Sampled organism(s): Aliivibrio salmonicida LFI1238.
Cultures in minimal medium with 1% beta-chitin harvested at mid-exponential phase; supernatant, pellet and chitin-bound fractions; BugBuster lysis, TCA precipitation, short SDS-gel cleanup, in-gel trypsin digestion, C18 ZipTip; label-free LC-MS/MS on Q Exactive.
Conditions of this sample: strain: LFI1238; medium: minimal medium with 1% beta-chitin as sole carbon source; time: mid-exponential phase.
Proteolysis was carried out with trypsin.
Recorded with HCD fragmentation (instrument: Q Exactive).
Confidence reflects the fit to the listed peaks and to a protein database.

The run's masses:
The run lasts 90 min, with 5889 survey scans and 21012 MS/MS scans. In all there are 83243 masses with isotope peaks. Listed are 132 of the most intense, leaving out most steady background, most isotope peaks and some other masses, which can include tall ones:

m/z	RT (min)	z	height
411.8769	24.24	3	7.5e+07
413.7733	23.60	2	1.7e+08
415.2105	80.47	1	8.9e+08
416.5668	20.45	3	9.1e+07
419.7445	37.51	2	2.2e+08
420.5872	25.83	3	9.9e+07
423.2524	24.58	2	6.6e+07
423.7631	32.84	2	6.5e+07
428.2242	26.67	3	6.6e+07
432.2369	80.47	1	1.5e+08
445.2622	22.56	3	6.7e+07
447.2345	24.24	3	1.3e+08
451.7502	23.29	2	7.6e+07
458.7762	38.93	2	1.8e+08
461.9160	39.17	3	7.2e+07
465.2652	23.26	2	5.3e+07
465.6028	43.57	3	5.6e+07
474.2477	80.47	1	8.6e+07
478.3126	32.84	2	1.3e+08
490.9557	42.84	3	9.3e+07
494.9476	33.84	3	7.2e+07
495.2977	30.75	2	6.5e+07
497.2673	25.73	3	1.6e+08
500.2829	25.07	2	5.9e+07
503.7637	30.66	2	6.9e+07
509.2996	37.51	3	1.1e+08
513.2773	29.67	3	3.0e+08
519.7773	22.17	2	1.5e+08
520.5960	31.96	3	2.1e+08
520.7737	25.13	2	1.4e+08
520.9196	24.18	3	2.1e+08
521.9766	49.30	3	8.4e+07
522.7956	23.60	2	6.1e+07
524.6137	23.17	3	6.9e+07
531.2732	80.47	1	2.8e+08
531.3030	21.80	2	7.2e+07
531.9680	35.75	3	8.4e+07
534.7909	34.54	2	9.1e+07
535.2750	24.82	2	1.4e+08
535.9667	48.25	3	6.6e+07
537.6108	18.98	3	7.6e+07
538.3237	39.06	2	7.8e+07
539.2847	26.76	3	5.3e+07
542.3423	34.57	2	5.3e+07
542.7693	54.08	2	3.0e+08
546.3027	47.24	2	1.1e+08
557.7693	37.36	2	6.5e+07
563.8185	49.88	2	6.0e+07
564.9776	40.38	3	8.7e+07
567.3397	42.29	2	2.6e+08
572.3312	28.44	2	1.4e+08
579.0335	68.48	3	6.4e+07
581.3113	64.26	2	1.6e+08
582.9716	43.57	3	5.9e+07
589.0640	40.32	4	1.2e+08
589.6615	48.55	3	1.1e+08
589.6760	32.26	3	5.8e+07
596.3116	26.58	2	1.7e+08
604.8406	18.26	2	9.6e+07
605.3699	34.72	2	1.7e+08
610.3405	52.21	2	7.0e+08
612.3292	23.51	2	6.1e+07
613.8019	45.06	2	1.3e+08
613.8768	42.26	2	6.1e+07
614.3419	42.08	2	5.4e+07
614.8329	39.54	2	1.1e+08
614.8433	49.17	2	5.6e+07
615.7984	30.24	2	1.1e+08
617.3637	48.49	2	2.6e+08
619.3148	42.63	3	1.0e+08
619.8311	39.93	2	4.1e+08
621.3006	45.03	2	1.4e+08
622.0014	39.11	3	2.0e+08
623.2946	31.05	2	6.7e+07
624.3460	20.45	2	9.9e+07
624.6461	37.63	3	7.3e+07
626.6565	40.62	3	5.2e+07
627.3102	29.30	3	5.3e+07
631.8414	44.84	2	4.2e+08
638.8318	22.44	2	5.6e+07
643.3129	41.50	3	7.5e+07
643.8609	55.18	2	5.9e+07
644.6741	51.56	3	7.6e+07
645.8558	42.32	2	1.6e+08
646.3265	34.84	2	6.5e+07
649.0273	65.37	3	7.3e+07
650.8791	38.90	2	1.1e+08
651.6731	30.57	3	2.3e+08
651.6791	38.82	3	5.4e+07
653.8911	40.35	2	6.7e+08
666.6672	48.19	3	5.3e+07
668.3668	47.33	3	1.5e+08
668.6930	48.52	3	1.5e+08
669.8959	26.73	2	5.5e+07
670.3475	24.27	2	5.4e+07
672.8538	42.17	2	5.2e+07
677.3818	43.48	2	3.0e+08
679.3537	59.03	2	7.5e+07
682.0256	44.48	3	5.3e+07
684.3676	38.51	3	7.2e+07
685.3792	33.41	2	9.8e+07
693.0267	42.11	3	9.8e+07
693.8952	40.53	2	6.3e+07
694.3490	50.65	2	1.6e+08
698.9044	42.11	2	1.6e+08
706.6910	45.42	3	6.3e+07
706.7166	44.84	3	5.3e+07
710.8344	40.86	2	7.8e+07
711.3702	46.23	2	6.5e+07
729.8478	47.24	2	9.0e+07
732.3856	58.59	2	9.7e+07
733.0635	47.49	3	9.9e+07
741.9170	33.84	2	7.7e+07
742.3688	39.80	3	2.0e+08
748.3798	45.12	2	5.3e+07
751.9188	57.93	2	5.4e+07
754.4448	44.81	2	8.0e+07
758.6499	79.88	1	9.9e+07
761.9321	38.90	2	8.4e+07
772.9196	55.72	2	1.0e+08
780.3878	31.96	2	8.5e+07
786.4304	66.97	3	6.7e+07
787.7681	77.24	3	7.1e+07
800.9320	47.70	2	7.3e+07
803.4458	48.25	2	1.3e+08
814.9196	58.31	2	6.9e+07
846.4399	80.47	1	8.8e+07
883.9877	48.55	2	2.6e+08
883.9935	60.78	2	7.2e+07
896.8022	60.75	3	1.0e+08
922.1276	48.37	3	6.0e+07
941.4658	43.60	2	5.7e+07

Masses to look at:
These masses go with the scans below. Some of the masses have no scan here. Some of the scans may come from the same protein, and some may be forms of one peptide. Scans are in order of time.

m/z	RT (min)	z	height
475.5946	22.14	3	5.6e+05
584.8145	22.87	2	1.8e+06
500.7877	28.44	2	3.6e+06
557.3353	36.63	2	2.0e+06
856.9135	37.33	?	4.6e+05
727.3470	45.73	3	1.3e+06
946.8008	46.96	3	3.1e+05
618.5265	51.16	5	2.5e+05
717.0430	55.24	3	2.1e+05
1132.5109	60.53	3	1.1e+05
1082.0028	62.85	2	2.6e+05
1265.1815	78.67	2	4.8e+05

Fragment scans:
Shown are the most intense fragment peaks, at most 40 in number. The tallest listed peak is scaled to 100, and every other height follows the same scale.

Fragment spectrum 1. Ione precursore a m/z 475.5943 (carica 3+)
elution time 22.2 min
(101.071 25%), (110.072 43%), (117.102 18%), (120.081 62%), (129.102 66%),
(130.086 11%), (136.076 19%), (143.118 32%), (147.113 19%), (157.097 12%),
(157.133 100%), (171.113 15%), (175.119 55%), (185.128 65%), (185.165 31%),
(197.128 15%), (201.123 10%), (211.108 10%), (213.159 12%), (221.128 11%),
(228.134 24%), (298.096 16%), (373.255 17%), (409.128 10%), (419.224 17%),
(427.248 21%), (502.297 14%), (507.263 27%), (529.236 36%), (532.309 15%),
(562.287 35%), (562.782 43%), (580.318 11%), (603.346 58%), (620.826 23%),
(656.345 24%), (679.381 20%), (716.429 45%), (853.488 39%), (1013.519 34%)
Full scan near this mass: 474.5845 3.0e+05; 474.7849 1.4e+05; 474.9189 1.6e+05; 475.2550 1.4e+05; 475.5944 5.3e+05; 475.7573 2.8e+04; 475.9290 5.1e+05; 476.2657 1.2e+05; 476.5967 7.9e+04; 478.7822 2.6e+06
Assignments:
ion	m/z
y(1) +R	175.119
y(3) +VV	373.255
y(4) +E	502.297
y(5) +T	603.346
y(6) +L	716.429
y(7) +H	853.488
y(7)++	427.248
y(8) +C[Carbamidomethyl]	1013.519
y(8)++	507.263
y(10)++ +VQ	620.826
y(11)++ +A	656.345
b(2) +LA	185.128
y(9)-H2O++	562.287
y(9)-NH3++	562.782
a(2)	157.133
int(AV-CO)	143.118
int(AV)	171.113
int(VQ)	228.134
int(C[Carbamidomethyl]H)	298.096
Imm-Q	101.071
Imm-H	110.072
Match: LAVQC[Carbamidomethyl]HLTEVVR [firm]
From: Alpha-galactosidase (VSAL_II0770, B6ES39)

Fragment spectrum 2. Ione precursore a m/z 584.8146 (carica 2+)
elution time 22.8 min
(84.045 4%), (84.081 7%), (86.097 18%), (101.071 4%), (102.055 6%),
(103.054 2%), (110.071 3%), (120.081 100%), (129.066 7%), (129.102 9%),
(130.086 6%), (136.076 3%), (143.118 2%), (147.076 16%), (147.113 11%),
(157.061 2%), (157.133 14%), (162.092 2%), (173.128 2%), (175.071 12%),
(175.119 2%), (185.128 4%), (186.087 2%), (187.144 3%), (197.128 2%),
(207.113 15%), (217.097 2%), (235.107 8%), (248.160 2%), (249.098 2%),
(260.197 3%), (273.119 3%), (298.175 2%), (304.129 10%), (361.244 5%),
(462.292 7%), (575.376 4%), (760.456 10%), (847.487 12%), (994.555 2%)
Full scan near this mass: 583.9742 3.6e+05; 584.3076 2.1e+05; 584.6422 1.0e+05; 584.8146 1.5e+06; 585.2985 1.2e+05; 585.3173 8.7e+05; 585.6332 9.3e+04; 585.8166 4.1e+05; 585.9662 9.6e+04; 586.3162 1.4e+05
Assignments:
ion	m/z
y(1) +K	147.113
y(2) +I	260.197
y(3) +T	361.244
y(4) +T	462.292
y(5) +I	575.376
y(7) +GQ	760.456
y(8) +S	847.487
y(9) +F	994.555
b(2) +SS	175.071
y(1)-H2O	129.102
y(1)-NH3	130.086
b(2)-H2O	157.061
b(3)-H2O	304.129
a(2)	147.076
int(GQ)	186.087
int(SF-CO)	207.113
int(SF-H2O)	217.097
int(SF)	235.107
int(SGQ)	273.119
Imm-Q-NH3	84.045
Imm-K-NH3	84.081
Imm-L/I	86.097
Imm-Q	101.071
Imm-F	120.081
Match: SSFSGQITTIK [firm]
From: Regulator of ribonuclease activity A (rraA, B6EPM3)

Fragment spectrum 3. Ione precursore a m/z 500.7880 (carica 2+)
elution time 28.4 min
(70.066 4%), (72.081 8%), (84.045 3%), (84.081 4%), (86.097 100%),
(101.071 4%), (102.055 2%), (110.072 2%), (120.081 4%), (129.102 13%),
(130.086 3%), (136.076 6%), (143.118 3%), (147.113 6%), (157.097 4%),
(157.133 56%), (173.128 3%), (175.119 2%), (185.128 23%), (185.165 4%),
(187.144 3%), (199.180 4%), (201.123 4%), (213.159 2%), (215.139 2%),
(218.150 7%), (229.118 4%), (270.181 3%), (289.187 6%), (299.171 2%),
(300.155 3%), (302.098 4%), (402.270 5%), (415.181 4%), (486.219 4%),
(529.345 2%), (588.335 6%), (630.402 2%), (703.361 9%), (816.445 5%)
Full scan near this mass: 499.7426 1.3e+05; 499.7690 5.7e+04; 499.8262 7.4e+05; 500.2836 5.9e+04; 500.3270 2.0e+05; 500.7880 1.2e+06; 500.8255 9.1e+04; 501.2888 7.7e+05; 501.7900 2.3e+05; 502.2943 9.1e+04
Assignments:
ion	m/z
y(1) +K	147.113
y(2) +A	218.150
y(3) +A	289.187
y(4) +L	402.270
y(6) +AD	588.335
y(7) +D	703.361
y(8) +I	816.445
b(2) +AL	185.128
y(1)-H2O	129.102
y(1)-NH3	130.086
y(2)-NH3	201.123
a(2)	157.133
int(ID)	229.118
int(IDA)	300.155
int(DAD)	302.098
int(IDAD)	415.181
Imm-K-NH3	84.081
Imm-L/I	86.097
Match: ALIDADLAAK [firm]
From: Regulator of ribonuclease activity A (rraA, B6EPM3)

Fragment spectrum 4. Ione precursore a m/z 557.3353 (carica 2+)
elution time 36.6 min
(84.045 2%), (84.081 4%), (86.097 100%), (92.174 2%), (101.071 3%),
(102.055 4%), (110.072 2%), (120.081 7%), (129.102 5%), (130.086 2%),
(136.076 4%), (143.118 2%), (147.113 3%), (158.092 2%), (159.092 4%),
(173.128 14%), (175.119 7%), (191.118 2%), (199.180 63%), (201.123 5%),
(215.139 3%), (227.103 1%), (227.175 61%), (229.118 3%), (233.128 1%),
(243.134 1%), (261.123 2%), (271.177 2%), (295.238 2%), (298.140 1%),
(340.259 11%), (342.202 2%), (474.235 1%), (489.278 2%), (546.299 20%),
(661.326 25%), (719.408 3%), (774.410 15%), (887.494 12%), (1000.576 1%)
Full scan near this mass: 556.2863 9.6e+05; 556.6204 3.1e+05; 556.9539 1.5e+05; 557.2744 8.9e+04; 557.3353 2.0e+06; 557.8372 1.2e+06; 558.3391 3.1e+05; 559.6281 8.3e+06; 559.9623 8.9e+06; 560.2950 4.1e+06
Assignments:
ion	m/z
y(1) +R	175.119
y(5)	489.278
y(6) +G	546.299
y(7) +D	661.326
y(8) +I	774.410
y(9) +L	887.494
y(10) +L	1000.576
b(2) +IL	227.175
b(3) +L	340.259
y(1)-NH3	158.092
y(2)-NH3	271.177
a(2)	199.180
int(SL-CO)	173.128
int(SL)	201.123
int(ID)	229.118
int(LID)	342.202
Imm-L/I	86.097
Match: ILLIDGGGSLR [firm]
From: Regulator of ribonuclease activity A (rraA, B6EPM3)

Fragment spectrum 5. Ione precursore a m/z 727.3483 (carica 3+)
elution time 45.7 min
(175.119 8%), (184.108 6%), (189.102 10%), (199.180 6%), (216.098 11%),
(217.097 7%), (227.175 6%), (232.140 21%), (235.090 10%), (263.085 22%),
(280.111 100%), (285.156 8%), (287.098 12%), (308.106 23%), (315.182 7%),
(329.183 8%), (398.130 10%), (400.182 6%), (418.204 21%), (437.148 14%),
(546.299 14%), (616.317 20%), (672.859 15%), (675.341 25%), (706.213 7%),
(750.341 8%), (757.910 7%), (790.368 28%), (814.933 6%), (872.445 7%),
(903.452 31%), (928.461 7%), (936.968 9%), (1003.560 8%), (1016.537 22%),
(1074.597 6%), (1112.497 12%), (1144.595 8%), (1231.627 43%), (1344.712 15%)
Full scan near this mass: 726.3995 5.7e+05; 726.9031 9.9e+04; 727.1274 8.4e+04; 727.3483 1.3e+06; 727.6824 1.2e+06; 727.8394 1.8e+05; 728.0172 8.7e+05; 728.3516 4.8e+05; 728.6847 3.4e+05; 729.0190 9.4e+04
Assignments:
ion	m/z
y(1) +R	175.119
y(2) +G	232.140
y(4) +GE	418.204
y(5) +K	546.299
y(6) +E	675.341
y(7) +D	790.368
y(8) +L	903.452
y(9) +L	1016.537
y(10) +Q	1144.595
y(11) +S	1231.627
y(11)++	616.317
y(12) +I	1344.712
y(12)++	672.859
y(14)++ +GL	757.910
y(15)++ +N	814.933
y(16)++ +D	872.445
y(17)++ +E	936.968
b(2) +C[Carbamidomethyl]F	308.106
b(3) +E	437.148
y(17)-NH3++	928.461
b(6)-NH3	706.213
a(2)	280.111
int(LI-CO)	199.180
int(SQ)	216.098
int(LI)	227.175
int(NGL)	285.156
int(DNG)	287.098
int(ISQ)	329.183
int(DNGL)	400.182
Match: C[Carbamidomethyl]FEDNGLISQLLDEKGEGR [firm]
From: Regulator of ribonuclease activity A (rraA, B6EPM3)

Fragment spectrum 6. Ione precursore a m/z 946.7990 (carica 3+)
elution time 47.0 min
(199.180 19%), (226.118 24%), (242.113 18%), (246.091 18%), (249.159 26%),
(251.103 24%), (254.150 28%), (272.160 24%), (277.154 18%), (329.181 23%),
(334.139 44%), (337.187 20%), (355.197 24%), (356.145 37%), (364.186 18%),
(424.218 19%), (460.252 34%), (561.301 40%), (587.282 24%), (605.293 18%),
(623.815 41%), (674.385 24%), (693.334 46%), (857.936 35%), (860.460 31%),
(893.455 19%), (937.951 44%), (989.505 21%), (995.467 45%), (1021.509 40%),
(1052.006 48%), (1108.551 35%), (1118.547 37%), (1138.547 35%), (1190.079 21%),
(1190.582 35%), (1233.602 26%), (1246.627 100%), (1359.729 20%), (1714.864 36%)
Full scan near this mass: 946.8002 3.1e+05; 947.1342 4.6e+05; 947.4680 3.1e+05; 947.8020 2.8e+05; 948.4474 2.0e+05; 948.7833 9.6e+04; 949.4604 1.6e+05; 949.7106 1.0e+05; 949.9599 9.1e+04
Assignments:
ion	m/z
y(4)	460.252
y(5) +T	561.301
y(6) +L	674.385
y(7) +W	860.460
y(8) +E	989.505
y(9) +E	1118.547
y(11) +LK	1359.729
y(14) +PEE	1714.864
y(14)++	857.936
y(15)++ +C[Carbamidomethyl]	937.951
y(16)++ +D	995.467
y(17)++ +I	1052.006
y(18)++ +L	1108.551
y(20)++ +SY	1233.602
b(3) +LGT	272.160
b(20)++	1190.079
y(3)-NH3	329.181
b(3)-H2O	254.150
b(4)-H2O	355.197
b(6)-H2O	605.293
int(YL-CO)	249.159
int(SY)	251.103
int(YL)	277.154
int(PEE)	356.145
int(SYL)	364.186
b(20)++ isotope	1190.582
Match: LGTTSYLIDC[Carbamidomethyl]PEELKEEWLTNQAK [firm]
From: 4-hydroxy-3-methylbut-2-enyl diphosphate reductase (ispH, B6ENC7)

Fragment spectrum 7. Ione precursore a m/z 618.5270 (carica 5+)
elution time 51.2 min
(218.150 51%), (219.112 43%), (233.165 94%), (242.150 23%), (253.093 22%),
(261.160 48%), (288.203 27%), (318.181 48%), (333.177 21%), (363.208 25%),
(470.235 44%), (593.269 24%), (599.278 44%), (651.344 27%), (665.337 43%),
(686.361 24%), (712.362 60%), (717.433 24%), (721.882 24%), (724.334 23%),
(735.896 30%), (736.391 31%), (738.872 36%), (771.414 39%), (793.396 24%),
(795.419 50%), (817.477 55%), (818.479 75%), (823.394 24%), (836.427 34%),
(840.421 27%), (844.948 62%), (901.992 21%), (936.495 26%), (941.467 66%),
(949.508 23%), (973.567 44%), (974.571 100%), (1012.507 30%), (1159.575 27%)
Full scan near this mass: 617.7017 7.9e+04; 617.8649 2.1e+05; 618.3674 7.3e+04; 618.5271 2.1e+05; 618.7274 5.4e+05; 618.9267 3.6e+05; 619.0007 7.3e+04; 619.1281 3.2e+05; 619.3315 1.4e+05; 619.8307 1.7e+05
Assignments:
ion	m/z
y(2) +AK	218.150
y(3) +D	333.177
y(4) +H	470.235
y(5) +E	599.278
y(6) +L	712.362
y(7) +Q	840.421
y(8) +T	941.467
y(9) +A	1012.507
y(10) +F	1159.575
b(2) +FA	219.112
b(12)++	665.337
b(13)++ +F	738.872
b(14)++ +L	795.419
b(15)++ +V	844.948
y(7)-NH3	823.394
b(15)-NH3++	836.427
int(FL-CO)	233.165
int(LQ)	242.150
int(DH)	253.093
int(FL)	261.160
Match: FAGIHNLPINDHFLVLQFATQLEHDAK [firm]
From: Alpha-galactosidase (VSAL_II0770, B6ES39)

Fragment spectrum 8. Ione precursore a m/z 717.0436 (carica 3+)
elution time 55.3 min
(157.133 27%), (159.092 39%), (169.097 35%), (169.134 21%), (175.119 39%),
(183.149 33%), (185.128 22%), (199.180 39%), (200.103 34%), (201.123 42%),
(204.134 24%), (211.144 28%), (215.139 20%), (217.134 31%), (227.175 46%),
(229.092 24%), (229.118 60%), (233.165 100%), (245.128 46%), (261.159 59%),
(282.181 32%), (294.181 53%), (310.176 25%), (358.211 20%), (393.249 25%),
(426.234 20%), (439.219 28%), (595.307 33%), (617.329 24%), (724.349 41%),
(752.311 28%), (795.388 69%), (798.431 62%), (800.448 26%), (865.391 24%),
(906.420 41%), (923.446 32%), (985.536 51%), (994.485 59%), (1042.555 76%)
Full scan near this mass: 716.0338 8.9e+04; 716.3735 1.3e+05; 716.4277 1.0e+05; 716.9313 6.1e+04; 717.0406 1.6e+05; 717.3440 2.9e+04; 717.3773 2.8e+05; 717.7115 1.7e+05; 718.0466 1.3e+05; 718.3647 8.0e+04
Assignments:
ion	m/z
y(2) +FK	294.181
y(3) +V	393.249
y(5) +SD	595.307
y(6) +E	724.349
y(7) +A	795.388
y(8) +Q	923.446
y(9) +A	994.485
b(7)	798.431
b(9) +PF	1042.555
y(8)-NH3	906.420
int(PAI)	282.181
int(PFI)	358.211
Imm-W	159.092
Match: KPAIWMAPFIAQAESDVFK [firm]
From: Alpha-galactosidase (VSAL_II0770, B6ES39)

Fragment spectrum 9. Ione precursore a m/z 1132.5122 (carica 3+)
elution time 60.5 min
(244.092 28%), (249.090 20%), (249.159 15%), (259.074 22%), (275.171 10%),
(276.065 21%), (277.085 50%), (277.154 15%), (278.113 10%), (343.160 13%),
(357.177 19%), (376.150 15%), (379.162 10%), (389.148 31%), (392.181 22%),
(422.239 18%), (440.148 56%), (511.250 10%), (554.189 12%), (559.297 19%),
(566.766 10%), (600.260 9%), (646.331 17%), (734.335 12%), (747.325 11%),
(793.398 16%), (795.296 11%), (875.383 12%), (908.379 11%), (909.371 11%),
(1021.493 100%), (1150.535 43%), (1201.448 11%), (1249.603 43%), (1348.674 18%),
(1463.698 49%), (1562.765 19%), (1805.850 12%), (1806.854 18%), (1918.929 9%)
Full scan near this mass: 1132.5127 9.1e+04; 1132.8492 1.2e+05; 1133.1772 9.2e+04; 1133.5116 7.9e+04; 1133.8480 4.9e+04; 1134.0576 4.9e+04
Assignments:
ion	m/z
y(3) +GAK	275.171
y(4) +F	422.239
y(5) +H	559.297
y(6) +S	646.331
y(7) +F	793.398
y(9) +PM	1021.493
y(9)++	511.250
y(10) +E	1150.535
y(11) +V	1249.603
y(12) +V	1348.674
y(13) +D	1463.698
y(14) +V	1562.765
y(16) +DQ	1805.850
y(17) +L	1918.929
b(2) +M[Oxidation]E	277.085
b(3) +Y	440.148
b(4) +N	554.189
b(10)	1201.448
y(10)-H2O++	566.766
b(2)-H2O	259.074
b(3)-CH4SO	376.150
b(7)-H2O	795.296
b(8)-H2O	908.379
b(8)-NH3	909.371
a(2)	249.090
int(DQ)	244.092
int(IY-CO)	249.159
int(C[Carbamidomethyl]D)	276.065
int(IY)	277.154
int(YN)	278.113
int(DQV)	343.160
int(LDQ)	357.177
int(YNT)	379.162
int(LC[Carbamidomethyl]D)	389.148
int(DIY)	392.181
int(PMFSH)	600.260
int(PMFSHF)	747.325
y(16) isotope	1806.854
Match: M[Oxidation]EYNTSALC[Carbamidomethyl]DIYLDQVDVVEPMFSHFGAK [firm]
From: Regulator of ribonuclease activity A (rraA, B6EPM3)

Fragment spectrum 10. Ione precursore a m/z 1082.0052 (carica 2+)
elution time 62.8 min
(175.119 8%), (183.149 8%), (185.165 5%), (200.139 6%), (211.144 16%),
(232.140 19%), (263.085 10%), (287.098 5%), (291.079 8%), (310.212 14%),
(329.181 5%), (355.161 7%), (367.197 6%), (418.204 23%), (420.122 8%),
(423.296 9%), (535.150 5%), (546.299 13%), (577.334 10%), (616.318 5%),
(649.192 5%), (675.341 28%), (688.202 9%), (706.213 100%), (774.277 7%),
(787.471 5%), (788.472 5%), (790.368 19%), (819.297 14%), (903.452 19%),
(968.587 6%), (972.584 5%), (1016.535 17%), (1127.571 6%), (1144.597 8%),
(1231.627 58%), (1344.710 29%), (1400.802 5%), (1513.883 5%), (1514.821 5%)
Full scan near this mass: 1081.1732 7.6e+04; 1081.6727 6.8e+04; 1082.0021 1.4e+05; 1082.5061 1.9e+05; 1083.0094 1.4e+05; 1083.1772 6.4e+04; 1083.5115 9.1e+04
Compared with scan 5, this peptide measures about 17.03 Da lighter. Recurring here: that scan's y(6), y(7), y(8), y(9), y(10), y(11), y(11)++ and y(12). Moved by the same mass: that scan's b(2) to 291.079, b(3) to 420.122.
Assignments:
ion	m/z
y(1) +R	175.119
y(2) +G	232.140
y(4) +GE	418.204
y(5) +K	546.299
y(6) +E	675.341
y(7) +D	790.368
y(8) +L	903.452
y(9) +L	1016.535
y(10) +Q	1144.597
y(11) +S	1231.627
y(11)++	616.318
y(12) +I	1344.710
y(14) +GL	1514.821
b(2) +C[Pyro-carbamidomethyl]F	291.079
b(3) +E	420.122
b(4) +D	535.150
b(5) +N	649.192
b(6) +G	706.213
b(7) +L	819.297
y(10)-NH3	1127.571
b(6)-H2O	688.202
a(2)	263.085
int(DNG)	287.098
int(ISQ)	329.181
Match: C[Pyro-carbamidomethyl]FEDNGLISQLLDEKGEGR [fair]
From: Regulator of ribonuclease activity A (rraA, B6EPM3), if the peptide is right

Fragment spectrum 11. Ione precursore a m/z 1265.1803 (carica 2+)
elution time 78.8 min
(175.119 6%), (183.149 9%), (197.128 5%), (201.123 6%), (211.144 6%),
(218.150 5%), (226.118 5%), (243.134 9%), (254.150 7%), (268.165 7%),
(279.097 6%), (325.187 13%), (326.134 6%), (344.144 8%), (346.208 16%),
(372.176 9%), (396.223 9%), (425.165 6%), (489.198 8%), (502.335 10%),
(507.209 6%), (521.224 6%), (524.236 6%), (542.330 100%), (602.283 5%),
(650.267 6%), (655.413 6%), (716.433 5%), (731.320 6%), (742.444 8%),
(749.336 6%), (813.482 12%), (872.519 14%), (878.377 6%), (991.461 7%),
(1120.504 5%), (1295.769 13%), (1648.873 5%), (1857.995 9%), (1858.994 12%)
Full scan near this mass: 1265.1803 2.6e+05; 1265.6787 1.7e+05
Assignments:
ion	m/z
y(2) +AK	218.150
y(4) +GA	346.208
y(6) +PV	542.330
y(7) +I	655.413
y(8) +S	742.444
y(9) +A	813.482
y(14)	1295.769
b(3) +EVD	344.144
b(4) +Y	507.209
b(6) +LE	749.336
b(7) +E	878.377
b(8) +I	991.461
b(9) +E	1120.504
b(3)-H2O	326.134
b(4)-H2O	489.198
b(5)-H2O	602.283
b(6)-H2O	731.320
a(2)	201.123
int(IP-CO)	183.149
int(PV)	197.128
int(IP)	211.144
int(LE)	243.134
int(PVG)	254.150
int(DY)	279.097
int(PVGA)	325.187
int(LEE)	372.176
int(PVGAA)	396.223
int(DYLE)	521.224
Match: EVDYLEEIELGIQALASIPVGAAK at M+1 [firm]
From: Regulator of ribonuclease activity A (rraA, B6EPM3)

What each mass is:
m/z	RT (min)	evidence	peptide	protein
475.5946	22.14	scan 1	LAVQC[Carbamidomethyl]HLTEVVR	Alpha-galactosidase (B6ES39)
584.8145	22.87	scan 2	SSFSGQITTIK	rraA
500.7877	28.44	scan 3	ALIDADLAAK	rraA
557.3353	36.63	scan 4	ILLIDGGGSLR	rraA
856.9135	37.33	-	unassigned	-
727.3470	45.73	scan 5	C[Carbamidomethyl]FEDNGLISQLLDEKGEGR	rraA
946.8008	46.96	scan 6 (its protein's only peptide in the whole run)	LGTTSYLIDC[Carbamidomethyl]PEELKEEWLTNQAK	ispH (rests on one peptide)
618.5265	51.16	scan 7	FAGIHNLPINDHFLVLQFATQLEHDAK	Alpha-galactosidase (B6ES39)
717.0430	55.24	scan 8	KPAIWMAPFIAQAESDVFK	Alpha-galactosidase (B6ES39)
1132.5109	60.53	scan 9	M[Oxidation]EYNTSALC[Carbamidomethyl]DIYLDQVDVVEPMFSHFGAK	rraA
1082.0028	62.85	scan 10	C[Pyro-carbamidomethyl]FEDNGLISQLLDEKGEGR (uncertain)	rraA, if the peptide is right
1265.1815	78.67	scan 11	EVDYLEEIELGIQALASIPVGAAK at M+1	rraA

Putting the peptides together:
- Scans 1, 7 and 8: 3 peptides of Alpha-galactosidase (VSAL_II0770, B6ES39). These scans cover residues 51-77, 286-304 and 342-353 of its 597 residues.
- Scans 2, 3, 4, 5, 9 and 11: 6 peptides of Regulator of ribonuclease activity A (rraA, B6EPM3). These scans cover residues 1-70, 72-81 and 98-121 of its 165 residues. Scan 10 may belong here too.